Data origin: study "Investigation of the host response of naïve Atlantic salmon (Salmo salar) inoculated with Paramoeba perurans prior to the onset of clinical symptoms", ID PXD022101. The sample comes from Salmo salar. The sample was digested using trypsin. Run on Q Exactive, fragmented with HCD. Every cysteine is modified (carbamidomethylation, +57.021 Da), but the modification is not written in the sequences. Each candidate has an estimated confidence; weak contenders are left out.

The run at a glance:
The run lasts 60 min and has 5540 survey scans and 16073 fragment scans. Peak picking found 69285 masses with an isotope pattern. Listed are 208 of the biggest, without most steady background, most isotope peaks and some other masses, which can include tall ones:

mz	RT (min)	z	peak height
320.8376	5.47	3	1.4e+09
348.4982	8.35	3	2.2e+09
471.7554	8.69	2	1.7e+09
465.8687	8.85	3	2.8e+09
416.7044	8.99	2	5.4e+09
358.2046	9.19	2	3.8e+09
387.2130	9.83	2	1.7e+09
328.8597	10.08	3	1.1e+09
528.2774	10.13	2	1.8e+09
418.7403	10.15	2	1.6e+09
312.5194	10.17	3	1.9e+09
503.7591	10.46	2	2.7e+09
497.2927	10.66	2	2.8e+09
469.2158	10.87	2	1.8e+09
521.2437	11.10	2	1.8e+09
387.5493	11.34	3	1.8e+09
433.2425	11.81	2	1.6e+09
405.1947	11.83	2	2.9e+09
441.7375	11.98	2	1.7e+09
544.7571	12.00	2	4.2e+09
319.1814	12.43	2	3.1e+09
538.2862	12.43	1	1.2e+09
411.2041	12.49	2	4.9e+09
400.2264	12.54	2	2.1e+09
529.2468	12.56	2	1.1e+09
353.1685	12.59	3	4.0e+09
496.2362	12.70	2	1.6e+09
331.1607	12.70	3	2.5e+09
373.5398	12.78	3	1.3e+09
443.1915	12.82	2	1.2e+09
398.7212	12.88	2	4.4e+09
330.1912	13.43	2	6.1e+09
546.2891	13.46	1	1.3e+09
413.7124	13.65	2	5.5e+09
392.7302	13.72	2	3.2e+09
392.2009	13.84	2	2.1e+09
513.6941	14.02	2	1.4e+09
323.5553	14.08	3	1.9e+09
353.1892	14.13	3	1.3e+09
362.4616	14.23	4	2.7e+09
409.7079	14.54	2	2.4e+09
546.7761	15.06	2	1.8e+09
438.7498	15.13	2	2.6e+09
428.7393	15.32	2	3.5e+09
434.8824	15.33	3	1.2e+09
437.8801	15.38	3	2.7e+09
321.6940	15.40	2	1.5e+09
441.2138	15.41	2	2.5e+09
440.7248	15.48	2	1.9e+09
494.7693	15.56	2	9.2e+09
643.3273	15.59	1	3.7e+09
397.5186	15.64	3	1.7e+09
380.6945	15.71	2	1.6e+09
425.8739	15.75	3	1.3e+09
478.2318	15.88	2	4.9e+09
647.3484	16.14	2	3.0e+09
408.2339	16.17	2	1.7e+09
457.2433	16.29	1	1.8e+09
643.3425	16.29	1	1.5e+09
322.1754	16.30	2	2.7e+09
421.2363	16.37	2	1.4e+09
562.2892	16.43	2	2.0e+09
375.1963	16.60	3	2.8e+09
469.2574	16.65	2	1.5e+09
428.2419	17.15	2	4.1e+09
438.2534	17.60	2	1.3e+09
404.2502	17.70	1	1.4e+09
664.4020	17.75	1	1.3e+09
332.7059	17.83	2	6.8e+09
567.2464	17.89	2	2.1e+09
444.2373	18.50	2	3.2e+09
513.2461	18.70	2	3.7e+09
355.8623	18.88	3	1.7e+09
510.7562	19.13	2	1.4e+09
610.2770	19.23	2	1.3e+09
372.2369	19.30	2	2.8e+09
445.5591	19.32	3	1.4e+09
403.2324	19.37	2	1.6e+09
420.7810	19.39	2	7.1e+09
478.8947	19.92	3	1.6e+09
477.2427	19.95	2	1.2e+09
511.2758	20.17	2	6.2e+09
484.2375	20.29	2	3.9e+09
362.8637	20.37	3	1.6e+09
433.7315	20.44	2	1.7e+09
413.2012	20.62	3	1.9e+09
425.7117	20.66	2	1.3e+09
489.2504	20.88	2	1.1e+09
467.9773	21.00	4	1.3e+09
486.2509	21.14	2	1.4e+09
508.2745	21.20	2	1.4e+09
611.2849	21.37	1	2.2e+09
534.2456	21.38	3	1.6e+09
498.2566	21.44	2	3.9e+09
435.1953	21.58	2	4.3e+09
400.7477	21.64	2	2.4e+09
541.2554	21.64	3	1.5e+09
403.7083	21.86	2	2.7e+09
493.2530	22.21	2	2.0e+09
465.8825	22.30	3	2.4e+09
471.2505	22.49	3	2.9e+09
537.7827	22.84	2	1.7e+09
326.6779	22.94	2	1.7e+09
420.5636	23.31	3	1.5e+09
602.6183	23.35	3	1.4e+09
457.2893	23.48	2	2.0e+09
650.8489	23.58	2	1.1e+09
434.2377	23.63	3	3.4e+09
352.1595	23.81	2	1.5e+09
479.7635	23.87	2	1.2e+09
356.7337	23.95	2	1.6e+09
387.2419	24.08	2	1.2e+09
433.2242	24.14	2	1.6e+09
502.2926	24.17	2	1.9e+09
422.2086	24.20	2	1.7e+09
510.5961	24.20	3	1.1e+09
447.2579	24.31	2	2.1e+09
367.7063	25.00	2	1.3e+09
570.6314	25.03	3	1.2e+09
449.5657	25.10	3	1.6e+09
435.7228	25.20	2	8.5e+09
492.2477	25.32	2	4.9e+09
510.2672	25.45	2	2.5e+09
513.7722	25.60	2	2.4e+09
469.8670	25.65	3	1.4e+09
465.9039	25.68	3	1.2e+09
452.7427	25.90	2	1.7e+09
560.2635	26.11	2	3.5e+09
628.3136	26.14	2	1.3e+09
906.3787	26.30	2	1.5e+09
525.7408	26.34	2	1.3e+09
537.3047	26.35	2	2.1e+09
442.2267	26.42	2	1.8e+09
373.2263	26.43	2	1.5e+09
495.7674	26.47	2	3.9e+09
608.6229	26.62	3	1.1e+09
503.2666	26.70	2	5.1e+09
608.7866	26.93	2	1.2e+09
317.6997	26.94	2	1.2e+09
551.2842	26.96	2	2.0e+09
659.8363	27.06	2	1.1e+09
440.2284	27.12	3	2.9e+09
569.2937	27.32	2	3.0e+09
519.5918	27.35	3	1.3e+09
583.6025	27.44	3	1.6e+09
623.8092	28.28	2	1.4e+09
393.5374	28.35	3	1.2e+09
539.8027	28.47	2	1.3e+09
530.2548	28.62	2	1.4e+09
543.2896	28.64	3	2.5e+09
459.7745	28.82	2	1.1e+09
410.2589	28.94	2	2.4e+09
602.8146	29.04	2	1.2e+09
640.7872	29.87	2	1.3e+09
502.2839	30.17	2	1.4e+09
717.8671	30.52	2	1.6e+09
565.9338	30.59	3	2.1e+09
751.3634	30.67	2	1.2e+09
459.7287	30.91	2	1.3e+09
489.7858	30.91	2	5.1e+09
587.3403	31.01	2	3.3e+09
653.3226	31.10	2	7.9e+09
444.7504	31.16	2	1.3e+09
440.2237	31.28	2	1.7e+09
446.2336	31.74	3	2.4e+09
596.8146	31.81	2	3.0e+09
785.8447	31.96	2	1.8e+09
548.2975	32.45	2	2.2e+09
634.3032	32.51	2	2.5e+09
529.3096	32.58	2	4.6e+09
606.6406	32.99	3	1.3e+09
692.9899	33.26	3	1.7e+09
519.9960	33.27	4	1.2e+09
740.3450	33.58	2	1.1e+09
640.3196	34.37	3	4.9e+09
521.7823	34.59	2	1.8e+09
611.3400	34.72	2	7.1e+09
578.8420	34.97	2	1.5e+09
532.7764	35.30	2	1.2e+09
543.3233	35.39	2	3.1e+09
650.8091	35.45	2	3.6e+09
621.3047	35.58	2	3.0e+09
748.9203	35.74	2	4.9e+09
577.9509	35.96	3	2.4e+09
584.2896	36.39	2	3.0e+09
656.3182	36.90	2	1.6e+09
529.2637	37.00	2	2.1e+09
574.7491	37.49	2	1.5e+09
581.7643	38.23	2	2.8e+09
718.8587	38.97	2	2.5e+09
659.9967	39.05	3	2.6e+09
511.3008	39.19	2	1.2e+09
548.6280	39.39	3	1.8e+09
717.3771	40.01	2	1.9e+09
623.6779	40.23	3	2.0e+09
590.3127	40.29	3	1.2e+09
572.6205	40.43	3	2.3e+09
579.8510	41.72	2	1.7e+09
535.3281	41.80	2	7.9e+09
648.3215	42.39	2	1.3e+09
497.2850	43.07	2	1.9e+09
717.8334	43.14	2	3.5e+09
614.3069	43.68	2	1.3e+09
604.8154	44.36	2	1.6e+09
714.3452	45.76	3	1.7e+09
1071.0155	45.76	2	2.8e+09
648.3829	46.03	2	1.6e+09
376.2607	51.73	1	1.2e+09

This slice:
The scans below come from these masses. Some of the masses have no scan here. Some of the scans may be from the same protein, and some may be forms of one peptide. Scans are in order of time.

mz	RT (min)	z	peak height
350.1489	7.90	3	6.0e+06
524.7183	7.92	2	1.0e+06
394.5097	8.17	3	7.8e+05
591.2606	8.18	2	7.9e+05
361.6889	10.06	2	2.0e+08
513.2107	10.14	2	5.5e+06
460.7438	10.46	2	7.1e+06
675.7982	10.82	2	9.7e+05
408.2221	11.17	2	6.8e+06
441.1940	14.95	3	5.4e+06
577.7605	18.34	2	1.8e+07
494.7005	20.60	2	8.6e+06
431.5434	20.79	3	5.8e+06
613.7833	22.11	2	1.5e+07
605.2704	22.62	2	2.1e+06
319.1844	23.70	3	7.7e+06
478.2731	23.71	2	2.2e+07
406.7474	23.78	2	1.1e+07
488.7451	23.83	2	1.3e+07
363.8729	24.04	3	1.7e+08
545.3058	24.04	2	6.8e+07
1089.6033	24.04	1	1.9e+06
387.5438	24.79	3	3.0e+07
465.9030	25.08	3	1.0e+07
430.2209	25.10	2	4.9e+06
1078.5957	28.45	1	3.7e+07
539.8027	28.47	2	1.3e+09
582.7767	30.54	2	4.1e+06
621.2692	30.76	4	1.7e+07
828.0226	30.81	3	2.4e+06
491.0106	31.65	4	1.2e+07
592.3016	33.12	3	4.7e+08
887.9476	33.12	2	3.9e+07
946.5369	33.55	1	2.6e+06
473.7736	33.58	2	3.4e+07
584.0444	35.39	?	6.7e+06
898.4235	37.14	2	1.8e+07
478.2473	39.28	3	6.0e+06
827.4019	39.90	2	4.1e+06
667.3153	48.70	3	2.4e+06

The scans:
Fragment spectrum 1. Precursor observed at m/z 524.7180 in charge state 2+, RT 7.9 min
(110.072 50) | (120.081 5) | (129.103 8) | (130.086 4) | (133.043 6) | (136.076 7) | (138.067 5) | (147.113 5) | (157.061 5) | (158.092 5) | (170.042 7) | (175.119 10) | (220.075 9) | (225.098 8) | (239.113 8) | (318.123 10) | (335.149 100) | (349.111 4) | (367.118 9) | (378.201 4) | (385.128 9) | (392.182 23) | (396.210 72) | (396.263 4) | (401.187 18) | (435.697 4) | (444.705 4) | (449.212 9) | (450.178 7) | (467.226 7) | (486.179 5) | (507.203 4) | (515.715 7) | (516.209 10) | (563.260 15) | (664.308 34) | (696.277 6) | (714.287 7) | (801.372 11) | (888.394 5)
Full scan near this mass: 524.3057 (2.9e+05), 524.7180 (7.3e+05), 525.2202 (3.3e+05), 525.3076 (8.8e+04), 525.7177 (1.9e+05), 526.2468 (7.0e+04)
Fragment assignments: y1 +R = 175.12; y2 +C = 335.15; y3 +D = 450.18; y4 +L = 563.26; y5 +T = 664.31; y6 +H = 801.37; y6^2 = 401.19; y7 +S = 888.39; y7^2 = 444.71; b3 +CSH = 385.13; b4 +T = 486.18; b6 +LD = 714.29; y1-NH3 = 158.09; y2-NH3 = 318.12; y6-H2O^2 = 392.18; y7-H2O^2 = 435.70; b3-H2O = 367.12; b6-H2O = 696.28; a1 = 133.04; a2 = 220.08; p-H2O^2 = 515.72; p-NH3^2 = 516.21; internal SH = 225.10; internal HT = 239.11; internal HTLD = 467.23; imm. H = 110.07
Proposed sequence: CSHTLDCR
Estimated confidence: very strong

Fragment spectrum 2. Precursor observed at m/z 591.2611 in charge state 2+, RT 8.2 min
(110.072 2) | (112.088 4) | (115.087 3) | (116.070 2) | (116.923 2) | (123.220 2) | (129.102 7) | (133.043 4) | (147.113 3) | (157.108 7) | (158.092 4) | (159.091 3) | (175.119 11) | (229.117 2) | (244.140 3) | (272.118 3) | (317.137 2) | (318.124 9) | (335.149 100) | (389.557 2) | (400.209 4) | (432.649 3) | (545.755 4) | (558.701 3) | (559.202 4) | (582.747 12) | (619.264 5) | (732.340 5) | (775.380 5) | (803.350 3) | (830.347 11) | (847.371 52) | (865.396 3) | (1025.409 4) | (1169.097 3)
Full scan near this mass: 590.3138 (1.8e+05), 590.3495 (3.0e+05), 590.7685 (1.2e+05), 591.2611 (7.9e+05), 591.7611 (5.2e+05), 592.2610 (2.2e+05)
Fragment assignments: y1 +R = 175.12; y2 +C = 335.15; y7 = 865.40; y8 +C = 1025.41; b2 +RC = 317.14; b5 +SNT = 619.26; b6 +L = 732.34; b7 +D = 847.37; y1-H2O = 157.11; y1-NH3 = 158.09; y2-NH3 = 318.12; b7-NH3 = 830.35; p-NH3^2 = 582.75; internal LD = 229.12; imm. R-NH3 = 112.09; imm. C(cam) = 133.04
Proposed sequence: RCSNTLDCR
Estimated confidence: very strong

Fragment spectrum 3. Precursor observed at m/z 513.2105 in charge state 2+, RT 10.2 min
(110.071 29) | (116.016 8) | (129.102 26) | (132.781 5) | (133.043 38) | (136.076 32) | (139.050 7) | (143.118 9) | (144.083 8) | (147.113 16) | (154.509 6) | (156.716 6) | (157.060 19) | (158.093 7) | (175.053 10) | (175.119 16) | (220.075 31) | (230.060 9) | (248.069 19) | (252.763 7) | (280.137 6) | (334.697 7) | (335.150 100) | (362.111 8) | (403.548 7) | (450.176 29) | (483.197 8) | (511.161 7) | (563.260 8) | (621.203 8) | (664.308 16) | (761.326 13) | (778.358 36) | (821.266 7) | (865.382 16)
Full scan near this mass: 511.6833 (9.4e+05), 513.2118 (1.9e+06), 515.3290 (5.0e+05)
Relative to scan 2, this peptide measures about 156.10 Da lighter. Recurring here: that scan's y1, y2 and y7.
Fragment assignments: y1 +R = 175.12; y2 +C = 335.15; y3 +D = 450.18; y4 +L = 563.26; y5 +T = 664.31; y7 +SN = 865.38; b2 +CS = 248.07; b3 +N = 362.11; y1-NH3 = 158.09; y6-NH3 = 761.33; b2-H2O = 230.06; a1 = 133.04; a2 = 220.08
Proposed sequence: CSNTLDCR
Estimated confidence: very strong

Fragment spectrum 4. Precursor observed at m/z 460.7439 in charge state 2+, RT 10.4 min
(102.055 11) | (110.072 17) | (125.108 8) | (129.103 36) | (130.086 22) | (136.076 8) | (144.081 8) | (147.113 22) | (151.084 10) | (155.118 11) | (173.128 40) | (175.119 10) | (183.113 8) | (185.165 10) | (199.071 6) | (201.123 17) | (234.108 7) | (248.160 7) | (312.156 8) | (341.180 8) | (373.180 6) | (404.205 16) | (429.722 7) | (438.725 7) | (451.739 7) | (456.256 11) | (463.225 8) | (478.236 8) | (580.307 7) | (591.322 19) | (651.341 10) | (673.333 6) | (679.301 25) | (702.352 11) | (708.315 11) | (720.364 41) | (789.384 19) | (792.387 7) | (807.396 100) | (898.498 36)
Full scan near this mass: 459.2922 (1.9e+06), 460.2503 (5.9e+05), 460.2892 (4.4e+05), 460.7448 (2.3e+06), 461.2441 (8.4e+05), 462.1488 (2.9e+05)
Fragment assignments: nothing assigned
Proposed sequence: unidentified

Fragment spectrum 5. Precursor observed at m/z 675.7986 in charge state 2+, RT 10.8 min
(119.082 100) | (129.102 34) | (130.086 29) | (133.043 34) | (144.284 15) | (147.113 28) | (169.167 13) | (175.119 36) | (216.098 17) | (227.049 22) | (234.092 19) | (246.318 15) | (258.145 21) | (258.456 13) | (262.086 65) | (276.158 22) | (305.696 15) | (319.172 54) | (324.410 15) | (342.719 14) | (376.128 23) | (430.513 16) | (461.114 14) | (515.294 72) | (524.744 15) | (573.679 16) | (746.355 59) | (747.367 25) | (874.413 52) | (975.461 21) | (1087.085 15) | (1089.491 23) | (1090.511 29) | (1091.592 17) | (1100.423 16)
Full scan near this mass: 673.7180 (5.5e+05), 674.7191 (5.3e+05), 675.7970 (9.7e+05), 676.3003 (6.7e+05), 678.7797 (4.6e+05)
Fragment assignments: y1 +R = 175.12; y3 +GS = 319.17; y5 +PV = 515.29; y7 +AC = 746.36; y8 +Q = 874.41; y9 +T = 975.46; b2 +TC = 262.09; b3 +N = 376.13; a2 = 234.09; internal NT = 216.10; imm. C(cam) = 133.04
Proposed sequence: TCNTQACPVGSR
Estimated confidence: very strong

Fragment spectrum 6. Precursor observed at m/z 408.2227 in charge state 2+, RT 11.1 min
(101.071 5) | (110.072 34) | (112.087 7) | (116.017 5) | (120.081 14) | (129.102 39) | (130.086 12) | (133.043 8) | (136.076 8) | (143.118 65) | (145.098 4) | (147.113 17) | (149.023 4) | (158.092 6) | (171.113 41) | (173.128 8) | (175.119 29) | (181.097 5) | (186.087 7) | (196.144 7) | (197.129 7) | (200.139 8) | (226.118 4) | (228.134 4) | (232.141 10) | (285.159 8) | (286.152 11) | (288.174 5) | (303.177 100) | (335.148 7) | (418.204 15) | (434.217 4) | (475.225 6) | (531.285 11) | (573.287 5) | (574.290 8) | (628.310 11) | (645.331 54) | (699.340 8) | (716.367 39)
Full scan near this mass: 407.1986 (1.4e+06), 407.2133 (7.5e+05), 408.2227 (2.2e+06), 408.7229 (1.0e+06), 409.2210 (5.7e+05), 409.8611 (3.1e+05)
Fragment assignments: y1 +R = 175.12; y2 +Q = 303.18; y3 +D = 418.20; y4 +L = 531.29; y5 +N = 645.33; y6 +A = 716.37; b2 +VA = 171.11; b3 +N = 285.16; y1-NH3 = 158.09; y2-NH3 = 286.15; y5-NH3 = 628.31; y6-NH3 = 699.34; a2 = 143.12; internal AN = 186.09; internal NL-CO = 200.14; internal NL = 228.13; imm. Q = 101.07; imm. R-NH3 = 112.09
Proposed sequence: VANLDQR
Estimated confidence: very strong

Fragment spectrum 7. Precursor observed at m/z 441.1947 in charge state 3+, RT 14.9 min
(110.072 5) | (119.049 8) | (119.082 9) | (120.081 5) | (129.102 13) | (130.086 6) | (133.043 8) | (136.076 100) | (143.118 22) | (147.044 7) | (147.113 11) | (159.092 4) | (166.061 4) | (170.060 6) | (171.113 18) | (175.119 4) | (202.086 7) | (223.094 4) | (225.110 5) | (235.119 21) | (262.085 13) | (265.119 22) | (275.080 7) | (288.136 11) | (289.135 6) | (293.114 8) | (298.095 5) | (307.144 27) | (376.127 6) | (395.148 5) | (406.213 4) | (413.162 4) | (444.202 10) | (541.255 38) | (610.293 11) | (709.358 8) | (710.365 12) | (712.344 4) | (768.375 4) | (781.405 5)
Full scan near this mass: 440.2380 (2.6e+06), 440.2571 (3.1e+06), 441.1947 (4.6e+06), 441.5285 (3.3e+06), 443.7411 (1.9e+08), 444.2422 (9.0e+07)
Fragment assignments: y1 +K = 147.11; y2 +C = 307.14; y3 +H = 444.20; y4 +P = 541.26; y6 +NI = 768.38; b2 +YE = 293.11; y1-H2O = 129.10; y1-NH3 = 130.09; y2-H2O = 289.14; a2 = 265.12; internal PH = 235.12; internal TC = 262.09; internal CN = 275.08; internal HC = 298.10; internal TCN = 376.13; internal PHC = 395.15; imm. H = 110.07; imm. C(cam) = 133.04; imm. Y = 136.08
Proposed sequence: YETCNIPHCK
Estimated confidence: very strong

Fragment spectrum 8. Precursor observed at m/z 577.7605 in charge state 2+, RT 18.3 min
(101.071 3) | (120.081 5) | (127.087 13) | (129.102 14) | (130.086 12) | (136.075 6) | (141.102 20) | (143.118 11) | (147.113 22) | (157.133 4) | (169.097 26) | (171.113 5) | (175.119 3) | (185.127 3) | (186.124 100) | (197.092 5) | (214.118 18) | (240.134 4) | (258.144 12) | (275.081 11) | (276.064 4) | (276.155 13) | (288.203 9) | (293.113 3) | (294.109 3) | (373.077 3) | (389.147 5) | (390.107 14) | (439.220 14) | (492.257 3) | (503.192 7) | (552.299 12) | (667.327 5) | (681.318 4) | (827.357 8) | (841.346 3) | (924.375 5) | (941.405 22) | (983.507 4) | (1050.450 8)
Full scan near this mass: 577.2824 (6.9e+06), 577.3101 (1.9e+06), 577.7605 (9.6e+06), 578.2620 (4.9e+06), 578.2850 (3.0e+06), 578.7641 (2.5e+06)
Fragment assignments: y1 +K = 147.11; y2 +E = 276.16; y3 +Y = 439.22; y4 +L = 552.30; y5 +D = 667.33; y6 +C = 827.36; y7 +N = 941.41; b2 +NV = 214.12; y1-H2O = 129.10; y1-NH3 = 130.09; y2-H2O = 258.14; y7-NH3 = 924.38; b2-NH3 = 197.09; a2 = 186.12; internal NC = 275.08; internal CD = 276.06; internal YE = 293.11; internal CDL = 389.15; internal NCD = 390.11; internal NCDL = 503.19; imm. Y = 136.08
Proposed sequence: NVNCDLYEK
Estimated confidence: very strong

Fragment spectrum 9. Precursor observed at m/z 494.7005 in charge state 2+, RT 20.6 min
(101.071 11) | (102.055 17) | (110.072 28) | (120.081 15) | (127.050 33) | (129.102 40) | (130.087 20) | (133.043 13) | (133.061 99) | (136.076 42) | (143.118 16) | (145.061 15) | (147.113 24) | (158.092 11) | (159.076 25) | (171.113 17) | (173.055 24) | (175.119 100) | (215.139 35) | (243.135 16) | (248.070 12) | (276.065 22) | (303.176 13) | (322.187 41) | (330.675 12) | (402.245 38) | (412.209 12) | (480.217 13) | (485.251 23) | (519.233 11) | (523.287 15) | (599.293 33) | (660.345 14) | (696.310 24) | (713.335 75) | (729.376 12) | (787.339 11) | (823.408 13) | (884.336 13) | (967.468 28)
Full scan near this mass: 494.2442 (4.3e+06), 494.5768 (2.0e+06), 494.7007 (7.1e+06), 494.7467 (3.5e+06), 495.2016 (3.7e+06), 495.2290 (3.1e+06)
Fragment assignments: y1 +R = 175.12; y2 +F = 322.19; y3 +Y = 485.25; y4 +N = 599.29; y5 +N = 713.34; b2 +DC = 276.07; y1-NH3 = 158.09; y5-NH3 = 696.31; a2 = 248.07; imm. F = 120.08; imm. C(cam) = 133.04; imm. Y = 136.08
Proposed sequence: DCNNYFR
Estimated confidence: very strong

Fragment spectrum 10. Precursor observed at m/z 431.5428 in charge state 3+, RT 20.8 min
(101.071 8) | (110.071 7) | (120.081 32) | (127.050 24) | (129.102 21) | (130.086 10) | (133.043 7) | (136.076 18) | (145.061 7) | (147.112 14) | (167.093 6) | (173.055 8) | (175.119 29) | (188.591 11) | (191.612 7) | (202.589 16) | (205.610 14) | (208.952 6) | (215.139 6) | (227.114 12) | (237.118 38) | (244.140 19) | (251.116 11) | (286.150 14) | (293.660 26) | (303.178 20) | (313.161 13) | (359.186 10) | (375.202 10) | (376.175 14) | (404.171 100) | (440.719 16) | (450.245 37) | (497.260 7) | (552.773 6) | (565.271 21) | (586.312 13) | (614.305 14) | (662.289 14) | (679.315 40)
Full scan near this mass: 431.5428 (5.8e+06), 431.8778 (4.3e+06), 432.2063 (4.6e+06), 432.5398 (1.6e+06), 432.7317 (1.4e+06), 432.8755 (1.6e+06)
Fragment assignments: y1 +R = 175.12; y2 +Q = 303.18; y3 +F = 450.25; y4 +D = 565.27; y5 +N = 679.32; b2 +SR = 244.14; b3 +C = 404.17; b3^2 = 202.59; b4^2 +P = 251.12; b5 +L = 614.31; y2-NH3 = 286.15; y5-NH3 = 662.29; b2-NH3 = 227.11; a3 = 376.18; a5 = 586.31; imm. Q = 101.07; imm. F = 120.08; imm. C(cam) = 133.04
Proposed sequence: SRCPLNDFQR
Estimated confidence: very strong

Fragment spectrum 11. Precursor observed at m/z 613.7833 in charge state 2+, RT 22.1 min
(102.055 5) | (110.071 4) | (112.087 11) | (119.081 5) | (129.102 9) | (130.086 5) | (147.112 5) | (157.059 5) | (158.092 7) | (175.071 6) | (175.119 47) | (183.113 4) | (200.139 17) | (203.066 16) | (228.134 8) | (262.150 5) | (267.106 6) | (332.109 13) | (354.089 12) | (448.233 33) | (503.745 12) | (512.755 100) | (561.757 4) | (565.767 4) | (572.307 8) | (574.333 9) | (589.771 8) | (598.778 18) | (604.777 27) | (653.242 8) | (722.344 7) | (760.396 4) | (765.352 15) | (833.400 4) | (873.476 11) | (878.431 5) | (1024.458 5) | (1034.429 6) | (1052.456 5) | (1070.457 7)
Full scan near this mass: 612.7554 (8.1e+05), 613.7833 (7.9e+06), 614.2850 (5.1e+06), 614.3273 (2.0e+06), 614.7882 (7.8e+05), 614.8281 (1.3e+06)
Fragment assignments: y1 +R = 175.12; y2 +S = 262.15; y5 +QAL = 574.33; y7 +GE = 760.40; y8 +I = 873.48; y9^2 +E[Cation:Na] = 512.76; b2 +SD = 203.07; b3 +E[Cation:Na] = 354.09; b6 +IGE = 653.24; b10 = 1052.46; y1-NH3 = 158.09; y9-H2O^2 = 503.75; y10-NH3^2 = 561.76; b10-H2O = 1034.43; a2 = 175.07; a10 = 1024.46; p-H2O^2 = 604.78; imm. E = 102.06; imm. R-NH3 = 112.09
Proposed sequence: SDEIGEQALSR + a sodium ion in place of a proton (+21.982 Da) (site open)
Estimated confidence: strong

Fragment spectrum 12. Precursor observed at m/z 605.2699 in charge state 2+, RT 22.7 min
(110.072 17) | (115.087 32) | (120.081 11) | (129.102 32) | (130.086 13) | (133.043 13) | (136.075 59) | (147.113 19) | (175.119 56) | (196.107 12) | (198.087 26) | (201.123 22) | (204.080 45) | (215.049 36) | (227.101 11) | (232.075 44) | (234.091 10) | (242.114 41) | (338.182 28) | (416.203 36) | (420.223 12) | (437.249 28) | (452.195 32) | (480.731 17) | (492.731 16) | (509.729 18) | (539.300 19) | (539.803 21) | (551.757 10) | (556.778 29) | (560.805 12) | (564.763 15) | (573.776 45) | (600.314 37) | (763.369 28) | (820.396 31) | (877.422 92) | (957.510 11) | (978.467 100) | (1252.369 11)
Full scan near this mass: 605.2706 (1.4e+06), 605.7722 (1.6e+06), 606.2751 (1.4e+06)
Fragment assignments: y1 +R = 175.12; y2 +Y = 338.18; y3 +V = 437.25; y4 +Y = 600.31; y5 +Y = 763.37; y6 +G = 820.40; y7 +G = 877.42; y8 +T = 978.47; b2 +AC = 232.08; y3-NH3 = 420.22; y8-H2O^2 = 480.73; a2 = 204.08; imm. C(cam) = 133.04; imm. Y = 136.08
Proposed sequence: ACTGGYYVYR
Estimated confidence: very strong

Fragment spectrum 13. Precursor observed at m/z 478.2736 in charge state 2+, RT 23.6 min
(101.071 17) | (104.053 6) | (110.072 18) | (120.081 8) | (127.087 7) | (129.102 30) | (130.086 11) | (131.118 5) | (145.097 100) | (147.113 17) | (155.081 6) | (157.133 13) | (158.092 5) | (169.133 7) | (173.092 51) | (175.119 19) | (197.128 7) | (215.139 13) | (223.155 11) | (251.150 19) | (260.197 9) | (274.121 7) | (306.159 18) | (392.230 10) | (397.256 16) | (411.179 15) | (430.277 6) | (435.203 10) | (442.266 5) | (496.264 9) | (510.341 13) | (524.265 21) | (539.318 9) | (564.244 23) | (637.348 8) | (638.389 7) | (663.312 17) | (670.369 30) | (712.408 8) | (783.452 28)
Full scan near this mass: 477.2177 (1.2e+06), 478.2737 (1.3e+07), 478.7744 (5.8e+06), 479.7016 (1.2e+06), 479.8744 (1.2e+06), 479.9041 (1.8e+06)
Fragment assignments: y1 +K = 147.11; y2 +I = 260.20; y3 +H = 397.26; y4 +L = 510.34; y5 +C = 670.37; y6 +L = 783.45; y6^2 = 392.23; b2 +TA = 173.09; y1-H2O = 129.10; y1-NH3 = 130.09; b2-H2O = 155.08; a2 = 145.10; internal LH-CO = 223.16; internal LH = 251.15; internal LC = 274.12; internal CLH = 411.18; internal LCLH = 524.27; imm. H = 110.07
Proposed sequence: TALCLHIK
Estimated confidence: very strong

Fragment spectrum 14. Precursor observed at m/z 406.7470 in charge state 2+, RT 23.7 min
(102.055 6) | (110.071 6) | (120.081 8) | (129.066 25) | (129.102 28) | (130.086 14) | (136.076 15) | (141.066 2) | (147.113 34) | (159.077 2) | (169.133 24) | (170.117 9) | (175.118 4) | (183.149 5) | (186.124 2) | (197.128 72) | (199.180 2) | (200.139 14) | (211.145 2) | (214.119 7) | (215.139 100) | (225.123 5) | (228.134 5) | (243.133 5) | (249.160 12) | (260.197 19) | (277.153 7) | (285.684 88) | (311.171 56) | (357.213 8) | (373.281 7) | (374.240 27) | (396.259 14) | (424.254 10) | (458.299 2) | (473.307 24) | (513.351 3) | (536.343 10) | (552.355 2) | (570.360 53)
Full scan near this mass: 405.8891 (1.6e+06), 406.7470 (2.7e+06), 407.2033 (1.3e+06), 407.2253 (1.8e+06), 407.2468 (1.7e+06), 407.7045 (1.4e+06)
Fragment assignments: y1 +K = 147.11; y2 +I = 260.20; y3 +N = 374.24; y4 +V = 473.31; y5 +P = 570.36; y5^2 = 285.68; b2 +EI = 243.13; y1-H2O = 129.10; y1-NH3 = 130.09; y3-NH3 = 357.21; b2-H2O = 225.12; a1 = 102.06; a2 = 215.14; internal PV-CO = 169.13; internal IP-CO = 183.15; internal VN-CO = 186.12; internal PV = 197.13; internal NI-CO = 200.14; internal IP = 211.15; internal VN = 214.12; internal NI = 228.13; internal PVN = 311.17; internal IPVN = 424.25
Proposed sequence: EIPVNIK
Estimated confidence: very strong

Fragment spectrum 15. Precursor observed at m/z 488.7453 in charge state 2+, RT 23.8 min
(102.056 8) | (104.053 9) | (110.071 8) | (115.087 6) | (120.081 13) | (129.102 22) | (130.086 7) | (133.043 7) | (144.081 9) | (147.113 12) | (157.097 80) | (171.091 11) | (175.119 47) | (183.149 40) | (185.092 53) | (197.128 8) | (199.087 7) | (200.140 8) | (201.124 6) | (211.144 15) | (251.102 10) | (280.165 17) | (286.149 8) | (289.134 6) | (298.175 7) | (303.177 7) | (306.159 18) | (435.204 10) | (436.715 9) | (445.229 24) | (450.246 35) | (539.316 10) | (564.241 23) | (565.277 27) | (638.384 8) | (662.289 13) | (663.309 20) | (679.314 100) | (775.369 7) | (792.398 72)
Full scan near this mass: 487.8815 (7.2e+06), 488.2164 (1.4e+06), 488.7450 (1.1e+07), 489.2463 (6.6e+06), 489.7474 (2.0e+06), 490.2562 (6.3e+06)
Fragment assignments: y1 +R = 175.12; y2 +Q = 303.18; y3 +F = 450.25; y4 +D = 565.28; y5 +N = 679.31; y6 +L = 792.40; y7^2 +P = 445.23; b2 +SP = 185.09; b3 +L = 298.18; y2-NH3 = 286.15; y5-NH3 = 662.29; y6-NH3 = 775.37; y7-NH3^2 = 436.72; b3-H2O = 280.17; a2 = 157.10; internal PL-CO = 183.15; internal PL = 211.14; imm. F = 120.08
Proposed sequence: SPLNDFQR
Estimated confidence: very strong

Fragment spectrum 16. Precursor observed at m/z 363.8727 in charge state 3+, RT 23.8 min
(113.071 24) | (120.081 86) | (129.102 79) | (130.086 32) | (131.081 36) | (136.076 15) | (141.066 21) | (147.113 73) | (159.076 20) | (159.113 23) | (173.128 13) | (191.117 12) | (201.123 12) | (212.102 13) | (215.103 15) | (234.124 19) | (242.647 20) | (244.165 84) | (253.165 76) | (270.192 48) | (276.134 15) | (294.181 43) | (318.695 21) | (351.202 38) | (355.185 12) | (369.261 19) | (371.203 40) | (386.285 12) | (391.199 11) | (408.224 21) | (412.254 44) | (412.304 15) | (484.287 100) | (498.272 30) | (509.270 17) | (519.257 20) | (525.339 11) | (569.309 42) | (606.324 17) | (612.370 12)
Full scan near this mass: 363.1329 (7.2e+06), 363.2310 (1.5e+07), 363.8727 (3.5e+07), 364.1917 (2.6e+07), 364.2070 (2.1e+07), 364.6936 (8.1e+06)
Fragment assignments: y1 +K = 147.11; y2 +F = 294.18; y3 +N = 408.22; y4 +T = 509.27; y5 +P = 606.32; b2 +LR = 270.19; b3 +V = 369.26; b4 +D = 484.29; b4^2 = 242.65; y1-H2O = 129.10; y1-NH3 = 130.09; y3-NH3 = 391.20; b2-NH3 = 253.17; internal VD = 215.10; internal RVD = 371.20; imm. F = 120.08
Proposed sequence: LRVDPTNFK
Estimated confidence: very strong

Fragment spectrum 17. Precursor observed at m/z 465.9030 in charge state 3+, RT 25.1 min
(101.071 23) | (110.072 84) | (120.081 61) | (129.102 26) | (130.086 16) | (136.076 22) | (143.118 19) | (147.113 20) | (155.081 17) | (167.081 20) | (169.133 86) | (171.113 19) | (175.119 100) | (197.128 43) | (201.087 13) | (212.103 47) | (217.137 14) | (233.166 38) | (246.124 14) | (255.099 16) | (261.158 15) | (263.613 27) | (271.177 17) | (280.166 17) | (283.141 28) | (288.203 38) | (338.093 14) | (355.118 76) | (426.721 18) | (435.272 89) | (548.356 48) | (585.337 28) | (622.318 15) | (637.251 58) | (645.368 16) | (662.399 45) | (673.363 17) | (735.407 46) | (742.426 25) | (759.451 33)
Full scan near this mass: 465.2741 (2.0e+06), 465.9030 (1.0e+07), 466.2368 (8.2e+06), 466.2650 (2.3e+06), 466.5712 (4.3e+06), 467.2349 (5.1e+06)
Fragment assignments: y1 +R = 175.12; y2 +I = 288.20; y3 +F = 435.27; y4 +I = 548.36; y5 +N = 662.40; y6 +P = 759.45; b3 +CGH = 355.12; b5^2 +PG = 255.10; b6 +Q = 637.25; y2-NH3 = 271.18; y5-NH3 = 645.37; y6-NH3 = 742.43; internal PG = 155.08; internal PN = 212.10; internal IF-CO = 233.17; internal IF = 261.16; internal PGQ = 283.14; internal PNIFI = 585.34; imm. Q = 101.07; imm. H = 110.07; imm. F = 120.08
Proposed sequence: CGHPGQPNIFIR
Estimated confidence: very strong

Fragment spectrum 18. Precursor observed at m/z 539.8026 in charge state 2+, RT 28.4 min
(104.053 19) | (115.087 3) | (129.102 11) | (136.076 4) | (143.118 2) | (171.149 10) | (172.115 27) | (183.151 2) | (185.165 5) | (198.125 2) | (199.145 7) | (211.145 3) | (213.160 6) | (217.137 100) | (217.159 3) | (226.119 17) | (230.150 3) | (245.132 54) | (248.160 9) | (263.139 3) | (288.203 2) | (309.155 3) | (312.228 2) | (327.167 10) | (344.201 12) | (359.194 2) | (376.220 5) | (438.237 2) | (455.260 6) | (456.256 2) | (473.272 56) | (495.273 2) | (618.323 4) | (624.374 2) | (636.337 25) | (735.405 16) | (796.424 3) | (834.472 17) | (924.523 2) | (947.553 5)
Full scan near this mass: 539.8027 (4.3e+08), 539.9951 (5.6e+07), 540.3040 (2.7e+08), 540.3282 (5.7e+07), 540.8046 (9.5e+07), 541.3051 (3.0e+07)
Fragment assignments: y2 +TK = 248.16; y3 +Q = 376.22; y4 +P = 473.27; y5 +Y = 636.34; y6 +V = 735.41; y7 +V = 834.47; y8 +L = 947.55; b2 +ML = 245.13; b3 +V = 344.20; y1-H2O = 129.10; y2-H2O = 230.15; y3-NH3 = 359.19; y4-H2O = 455.26; y5-H2O = 618.32; a2 = 217.14; internal VV-CO = 171.15; internal LV-CO = 185.17; internal PQ-CO = 198.13; internal VV = 199.15; internal LV = 213.16; internal PQ = 226.12; internal VY = 263.14; internal PQT-H2O = 309.16; internal LVV = 312.23; internal PQT = 327.17; imm. M = 104.05; imm. Y = 136.08
Proposed sequence: MLVVYPQTK
Estimated confidence: very strong

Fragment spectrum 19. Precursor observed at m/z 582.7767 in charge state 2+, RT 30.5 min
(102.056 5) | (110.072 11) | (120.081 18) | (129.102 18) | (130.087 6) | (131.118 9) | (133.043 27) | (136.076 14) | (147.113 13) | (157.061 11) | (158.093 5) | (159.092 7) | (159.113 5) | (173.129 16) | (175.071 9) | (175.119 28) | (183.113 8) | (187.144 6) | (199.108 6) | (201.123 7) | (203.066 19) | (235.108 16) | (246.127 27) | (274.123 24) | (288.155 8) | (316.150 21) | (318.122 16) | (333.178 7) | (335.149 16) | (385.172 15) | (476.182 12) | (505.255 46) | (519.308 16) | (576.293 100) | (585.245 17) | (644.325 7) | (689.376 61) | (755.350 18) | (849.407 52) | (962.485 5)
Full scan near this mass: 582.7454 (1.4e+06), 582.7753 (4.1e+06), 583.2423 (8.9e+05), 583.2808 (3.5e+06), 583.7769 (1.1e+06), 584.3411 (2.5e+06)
Fragment assignments: y1 +R = 175.12; y2 +C = 335.15; y4 +GI = 505.26; y5 +A = 576.29; y6 +I = 689.38; y7 +C = 849.41; y8 +I = 962.49; b2 +SD = 203.07; b3 +I = 316.15; b4 +C = 476.18; y1-NH3 = 158.09; y2-NH3 = 318.12; a2 = 175.07; a3 = 288.16; internal IC-CO = 246.13; internal IC = 274.12; imm. C(cam) = 133.04
Proposed sequence: SDICIAGICR
Estimated confidence: very strong

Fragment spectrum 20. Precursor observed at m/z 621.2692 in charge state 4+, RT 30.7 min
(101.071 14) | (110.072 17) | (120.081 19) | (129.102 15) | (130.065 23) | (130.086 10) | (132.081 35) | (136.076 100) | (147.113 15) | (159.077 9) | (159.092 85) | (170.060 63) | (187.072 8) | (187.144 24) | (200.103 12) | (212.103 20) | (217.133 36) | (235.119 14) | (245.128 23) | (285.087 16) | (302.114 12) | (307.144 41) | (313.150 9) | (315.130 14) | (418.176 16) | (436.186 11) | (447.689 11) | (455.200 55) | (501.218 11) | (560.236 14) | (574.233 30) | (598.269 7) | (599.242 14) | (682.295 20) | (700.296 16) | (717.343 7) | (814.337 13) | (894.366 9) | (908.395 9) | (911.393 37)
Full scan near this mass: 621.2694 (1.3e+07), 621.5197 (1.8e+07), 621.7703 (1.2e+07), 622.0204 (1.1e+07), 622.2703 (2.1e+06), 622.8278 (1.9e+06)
Fragment assignments: y1 +K = 147.11; y2 +C = 307.14; y3 +E = 436.19; y5 +TY = 700.30; y6 +N = 814.34; y7 +P = 911.39; b2 +WD = 302.11; y1-H2O = 129.10; y1-NH3 = 130.09; y3-H2O = 418.18; y7-NH3 = 894.37; y7-NH3^2 = 447.69; b9-NH3^2 = 574.23; internal DA-CO = 159.08; internal DA = 187.07; internal AQ = 200.10; internal PN = 212.10; internal PF-CO = 217.13; internal PH = 235.12; internal PF = 245.13; internal PNT = 313.15; internal DAQ = 315.13; internal PHEH = 501.22; internal PHEHP = 598.27; imm. Q = 101.07; imm. H = 110.07; imm. F = 120.08; imm. Y = 136.08; imm. W = 159.09
Proposed sequence: WDAQYPHEHPFYPNTYECK
Estimated confidence: very strong

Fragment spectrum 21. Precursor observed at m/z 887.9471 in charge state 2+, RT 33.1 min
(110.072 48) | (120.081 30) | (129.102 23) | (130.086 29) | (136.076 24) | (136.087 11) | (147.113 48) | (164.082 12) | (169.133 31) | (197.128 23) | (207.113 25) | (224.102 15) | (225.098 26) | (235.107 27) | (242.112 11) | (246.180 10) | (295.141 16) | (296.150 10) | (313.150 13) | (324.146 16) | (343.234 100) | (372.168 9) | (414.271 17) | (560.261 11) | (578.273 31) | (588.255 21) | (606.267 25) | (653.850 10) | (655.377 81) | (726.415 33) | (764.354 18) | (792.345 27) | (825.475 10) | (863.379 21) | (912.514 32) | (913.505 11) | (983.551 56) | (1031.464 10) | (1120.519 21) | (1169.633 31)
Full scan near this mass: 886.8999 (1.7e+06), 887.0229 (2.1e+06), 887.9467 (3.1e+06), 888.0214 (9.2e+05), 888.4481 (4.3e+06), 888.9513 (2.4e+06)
Fragment assignments: y1 +K = 147.11; y2 +V = 246.18; y3 +P = 343.23; y4 +A = 414.27; y7 +PGS = 655.38; y8 +A = 726.42; y9 +V = 825.48; y10 +S = 912.51; y11 +A = 983.55; y12 +W = 1169.63; y13^2 +H = 653.85; b2 +AY = 235.11; b5 +FSH = 606.27; b6 +W = 792.35; b7 +A = 863.38; b10 +SVA = 1120.52; y1-H2O = 129.10; y1-NH3 = 130.09; b5-H2O = 588.26; b9-H2O = 1031.46; a2 = 207.11; a5 = 578.27; a6 = 764.35; internal PV-CO = 169.13; internal PV = 197.13; internal PGS-H2O = 224.10; internal SH = 225.10; internal PGS = 242.11; internal HW-CO = 296.15; internal APGS = 313.15; internal HW = 324.15; internal FSH = 372.17; imm. H = 110.07; imm. F = 120.08; imm. Y = 136.08
Proposed sequence: AYFSHWASVAPGSAPVK
Estimated confidence: very strong

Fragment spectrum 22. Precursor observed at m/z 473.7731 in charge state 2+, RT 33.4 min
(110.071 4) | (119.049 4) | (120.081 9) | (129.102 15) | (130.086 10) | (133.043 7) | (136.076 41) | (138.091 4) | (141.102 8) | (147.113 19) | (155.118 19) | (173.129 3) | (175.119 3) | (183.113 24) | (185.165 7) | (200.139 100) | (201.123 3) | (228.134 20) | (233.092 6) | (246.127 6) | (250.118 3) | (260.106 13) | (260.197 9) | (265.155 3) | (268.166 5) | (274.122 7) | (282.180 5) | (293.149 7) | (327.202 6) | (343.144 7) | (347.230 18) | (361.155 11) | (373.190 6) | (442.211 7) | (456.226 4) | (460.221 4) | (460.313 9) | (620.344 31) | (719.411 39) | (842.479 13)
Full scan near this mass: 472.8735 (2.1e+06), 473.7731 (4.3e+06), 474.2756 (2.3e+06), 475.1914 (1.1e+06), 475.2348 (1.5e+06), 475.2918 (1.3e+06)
Fragment assignments: y1 +K = 147.11; y2 +L = 260.20; y3 +S = 347.23; y4 +L = 460.31; y5 +C = 620.34; y6 +V = 719.41; b2 +NL = 228.13; b3 +V = 327.20; y1-H2O = 129.10; y1-NH3 = 130.09; a2 = 200.14; internal LS-CO = 173.13; internal LS-H2O = 183.11; internal LS = 201.12; internal CL-CO = 246.13; internal VC = 260.11; internal CL = 274.12; internal CLS-H2O = 343.14; internal CLS = 361.16; internal LVC = 373.19; internal VCLS = 460.22; imm. C(cam) = 133.04
Proposed sequence: NLVCLSLK
Estimated confidence: very strong

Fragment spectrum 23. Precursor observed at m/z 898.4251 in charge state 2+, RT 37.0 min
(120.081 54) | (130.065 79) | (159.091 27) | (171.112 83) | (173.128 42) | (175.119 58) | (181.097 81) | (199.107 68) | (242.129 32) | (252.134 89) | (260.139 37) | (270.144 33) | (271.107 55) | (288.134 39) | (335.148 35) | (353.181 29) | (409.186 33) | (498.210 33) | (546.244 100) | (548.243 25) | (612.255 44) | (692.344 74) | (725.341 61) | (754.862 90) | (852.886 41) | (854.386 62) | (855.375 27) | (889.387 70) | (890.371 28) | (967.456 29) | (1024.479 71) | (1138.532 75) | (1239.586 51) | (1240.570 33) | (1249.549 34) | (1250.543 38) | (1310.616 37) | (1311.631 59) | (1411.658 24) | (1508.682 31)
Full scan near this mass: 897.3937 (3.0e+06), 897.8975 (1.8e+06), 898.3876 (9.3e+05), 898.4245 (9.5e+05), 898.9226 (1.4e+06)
Fragment assignments: y1 +R = 175.12; y2 +C = 335.15; y3 +Y = 498.21; y4 +N = 612.26; y5 +L = 725.34; y6 +E = 854.39; y7 +L = 967.46; y8 +G = 1024.48; y9 +N = 1138.53; y10 +T = 1239.59; y11 +A = 1310.62; y12 +T = 1411.66; y13^2 +P = 754.86; b2 +WT = 288.13; a2 = 260.14; internal PTA-H2O = 252.13; internal PTA = 270.14; imm. W = 159.09
Proposed sequence: WTPTATNGLELNYCR
Estimated confidence: very strong

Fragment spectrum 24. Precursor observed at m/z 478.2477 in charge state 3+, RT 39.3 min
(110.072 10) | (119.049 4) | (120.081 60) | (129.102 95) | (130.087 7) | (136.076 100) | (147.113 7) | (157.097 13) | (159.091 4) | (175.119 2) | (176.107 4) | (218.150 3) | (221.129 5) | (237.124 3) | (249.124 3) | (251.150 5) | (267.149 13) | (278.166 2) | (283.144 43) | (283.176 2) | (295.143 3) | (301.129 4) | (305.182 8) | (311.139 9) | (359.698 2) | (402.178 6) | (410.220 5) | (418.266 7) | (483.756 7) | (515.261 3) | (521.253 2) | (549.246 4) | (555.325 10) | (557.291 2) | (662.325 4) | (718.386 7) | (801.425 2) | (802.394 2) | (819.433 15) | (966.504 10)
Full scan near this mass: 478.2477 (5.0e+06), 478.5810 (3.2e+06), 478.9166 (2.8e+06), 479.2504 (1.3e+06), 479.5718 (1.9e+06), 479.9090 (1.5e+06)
Fragment assignments: y1 +K = 147.11; y2 +A = 218.15; y3 +S = 305.18; y4 +L = 418.27; y5 +H = 555.33; y5^2 = 278.17; y6 +Y = 718.39; y6^2 = 359.70; y7 +T = 819.43; y7^2 = 410.22; y8 +F = 966.50; y8^2 = 483.76; y9^2 +F = 557.29; b2 +GV = 157.10; y1-NH3 = 130.09; y7-H2O = 801.43; a2 = 129.10; internal FT-CO = 221.13; internal FT = 249.12; internal HL = 251.15; internal FF-CO = 267.15; internal YF-CO = 283.14; internal FF = 295.14; internal YH = 301.13; internal YF = 311.14; internal TYH = 402.18; internal TYHL = 515.26; internal FTYH = 549.25; imm. H = 110.07; imm. F = 120.08; imm. Y = 136.08
Proposed sequence: GVYFFTYHLSAK
Estimated confidence: very strong

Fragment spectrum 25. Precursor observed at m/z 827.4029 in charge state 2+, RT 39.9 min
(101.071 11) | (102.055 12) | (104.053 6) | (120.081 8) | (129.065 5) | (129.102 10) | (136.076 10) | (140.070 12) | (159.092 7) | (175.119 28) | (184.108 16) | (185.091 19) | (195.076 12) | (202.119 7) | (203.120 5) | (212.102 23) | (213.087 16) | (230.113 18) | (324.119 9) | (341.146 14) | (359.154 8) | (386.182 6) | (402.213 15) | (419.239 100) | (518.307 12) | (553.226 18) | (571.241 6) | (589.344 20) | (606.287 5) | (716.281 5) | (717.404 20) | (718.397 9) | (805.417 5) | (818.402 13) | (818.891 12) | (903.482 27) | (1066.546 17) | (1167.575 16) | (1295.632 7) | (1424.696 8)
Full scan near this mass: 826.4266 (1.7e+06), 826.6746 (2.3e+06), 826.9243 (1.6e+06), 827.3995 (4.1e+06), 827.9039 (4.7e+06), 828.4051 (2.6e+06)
Fragment assignments: y1 +R = 175.12; y3 +PF = 419.24; y4 +V = 518.31; y5 +A = 589.34; y6 +Q = 717.40; y7 +W = 903.48; y8 +Y = 1066.55; y11 +EQT = 1424.70; b2 +QT = 230.11; b3 +E = 359.15; y3-NH3 = 402.21; b2-H2O = 212.10; b2-NH3 = 213.09; b3-H2O = 341.15; b5-NH3 = 571.24; a1 = 101.07; a2 = 202.12; p-H2O^2 = 818.40; p-NH3^2 = 818.89; internal WQA = 386.18; imm. E = 102.06; imm. F = 120.08; imm. Y = 136.08; imm. W = 159.09
Proposed sequence: QTEQTYWQAVPFR
Estimated confidence: very strong

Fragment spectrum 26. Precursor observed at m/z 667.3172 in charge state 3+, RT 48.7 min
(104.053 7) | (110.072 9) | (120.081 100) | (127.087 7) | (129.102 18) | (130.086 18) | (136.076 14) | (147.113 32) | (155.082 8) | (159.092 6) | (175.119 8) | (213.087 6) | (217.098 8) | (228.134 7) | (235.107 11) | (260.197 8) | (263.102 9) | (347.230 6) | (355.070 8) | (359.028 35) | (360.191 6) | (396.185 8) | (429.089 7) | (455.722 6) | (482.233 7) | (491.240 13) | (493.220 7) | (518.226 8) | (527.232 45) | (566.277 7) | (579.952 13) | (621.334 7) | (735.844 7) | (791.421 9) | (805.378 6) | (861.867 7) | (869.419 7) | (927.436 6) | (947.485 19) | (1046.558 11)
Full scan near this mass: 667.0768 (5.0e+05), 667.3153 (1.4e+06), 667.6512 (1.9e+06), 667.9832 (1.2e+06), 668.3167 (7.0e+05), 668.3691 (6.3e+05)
Fragment assignments: y1 +K = 147.11; y2 +L = 260.20; y3 +S = 347.23; y9 = 947.49; y14^2 = 735.84; y17^2 +GPI = 869.42; y17^3 = 579.95; b2 +FD = 263.10; y1-H2O = 129.10; y1-NH3 = 130.09; a2 = 235.11; internal GP-CO = 127.09; internal GP = 155.08; imm. M = 104.05; imm. F = 120.08
Proposed sequence: FDGPIISGLDPSMEGVSLK and a calcium ion in place of two protons (+37.947 Da), position not fixed by the fragments
Estimated confidence: weak

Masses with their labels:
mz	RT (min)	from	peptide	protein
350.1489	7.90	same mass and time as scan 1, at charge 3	CSHTLDCR	a variant or close relative of Hepatocyte growth factor-like protein isoform X1 (A0A1S3LE48)
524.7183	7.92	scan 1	CSHTLDCR	a variant or close relative of Hepatocyte growth factor-like protein isoform X1 (A0A1S3LE48)
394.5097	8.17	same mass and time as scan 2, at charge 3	RCSNTLDCR	Hepatocyte growth factor-like protein isoform X1 (A0A1S3LE48)
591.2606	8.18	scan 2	RCSNTLDCR	Hepatocyte growth factor-like protein isoform X1 (A0A1S3LE48)
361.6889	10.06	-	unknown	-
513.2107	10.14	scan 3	CSNTLDCR	Hepatocyte growth factor-like protein isoform X1 (A0A1S3LE48)
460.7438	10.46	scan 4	unknown	-
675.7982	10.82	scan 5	TCNTQACPVGSR	Papilin-like (A0A1S3M8B9)
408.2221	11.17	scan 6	VANLDQR	thbs4a
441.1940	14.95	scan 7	YETCNIPHCK	Hepatocyte growth factor-like protein isoform X1 (A0A1S3LE48)
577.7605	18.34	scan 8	NVNCDLYEK	Hepatocyte growth factor-like protein isoform X1 (A0A1S3LE48)
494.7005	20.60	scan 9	DCNNYFR	Hepatocyte growth factor-like protein isoform X1 (A0A1S3LE48)
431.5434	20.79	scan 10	SRCPLNDFQR	Hepatocyte growth factor-like protein isoform X1 (A0A1S3LE48)
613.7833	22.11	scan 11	SDEIGEQALSR + a sodium ion in place of a proton (+21.982 Da) (site open)	HBA4 (or a close relative)
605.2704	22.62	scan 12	ACTGGYYVYR	oit3
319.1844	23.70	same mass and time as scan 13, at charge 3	TALCLHIK	a variant or close relative of Hepatocyte growth factor-like protein isoform X1 (A0A1S3LE48)
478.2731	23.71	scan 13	TALCLHIK	a variant or close relative of Hepatocyte growth factor-like protein isoform X1 (A0A1S3LE48)
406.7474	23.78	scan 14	EIPVNIK	CNDP1
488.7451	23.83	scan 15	SPLNDFQR	a variant or close relative of Hepatocyte growth factor-like protein isoform X1 (A0A1S3LE48)
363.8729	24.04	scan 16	LRVDPTNFK	HBA4 (or a close relative)
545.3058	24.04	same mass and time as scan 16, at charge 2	LRVDPTNFK	HBA4 (or a close relative)
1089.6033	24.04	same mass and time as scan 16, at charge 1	LRVDPTNFK	HBA4 (or a close relative)
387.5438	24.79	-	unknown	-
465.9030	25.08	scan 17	CGHPGQPNIFIR	Hepatocyte growth factor-like protein isoform X1 (A0A1S3LE48)
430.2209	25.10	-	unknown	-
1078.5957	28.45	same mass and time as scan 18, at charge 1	MLVVYPQTK	HBA4 (or a close relative)
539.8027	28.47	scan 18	MLVVYPQTK	HBA4 (or a close relative)
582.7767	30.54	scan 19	SDICIAGICR	Papilin-like (A0A1S3M8B9)
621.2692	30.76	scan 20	WDAQYPHEHPFYPNTYECK	Hepatocyte growth factor-like protein isoform X1 (A0A1S3LE48)
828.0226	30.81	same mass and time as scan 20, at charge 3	WDAQYPHEHPFYPNTYECK	Hepatocyte growth factor-like protein isoform X1 (A0A1S3LE48)
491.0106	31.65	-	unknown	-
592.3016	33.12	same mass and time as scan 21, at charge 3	AYFSHWASVAPGSAPVK	HBA4 (or a close relative)
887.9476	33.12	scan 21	AYFSHWASVAPGSAPVK	HBA4 (or a close relative)
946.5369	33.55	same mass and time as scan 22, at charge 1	NLVCLSLK	C1QB
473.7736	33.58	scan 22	NLVCLSLK	C1QB
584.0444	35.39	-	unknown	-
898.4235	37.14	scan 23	WTPTATNGLELNYCR	Hepatocyte growth factor-like protein isoform X1 (A0A1S3LE48)
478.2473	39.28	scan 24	GVYFFTYHLSAK	C1QB
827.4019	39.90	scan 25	QTEQTYWQAVPFR	thbs4a
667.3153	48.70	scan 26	FDGPIISGLDPSMEGVSLK and a calcium ion in place of two protons (+37.947 Da), position not fixed by the fragments (only a guess)	C1QB, if the peptide is right

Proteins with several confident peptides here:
- Scans 1, 2, 3, 7, 8, 9, 10, 13, 15, 17, 20 and 23: 12 peptides of Hepatocyte growth factor-like protein isoform X1 (LOC106566001, A0A1S3LE48) or of its close relatives.
- Scans 5 and 19: 2 peptides of Papilin-like (LOC106571140, A0A1S3M8B9). These scans cover residues 72-83 and 145-154 of its 565 residues.
- Scans 6 and 25: 2 peptides of Thrombospondin-4a (thbs4a, A0A1S3PF42). These scans cover residues 578-584 and 804-816 of its 946 residues.
- Scans 11, 16, 18 and 21: 4 peptides of Hemoglobin subunit alpha-4 (HBA4, B5XD73). These scans cover residues 22-58 and 93-101 of its 143 residues.
- Scans 22 and 24: 2 peptides of Complement C1q subcomponent subunit B (C1QB, C0HBS7). These scans cover residues 167-186 of its 249 residues. Scan 26 may belong here too.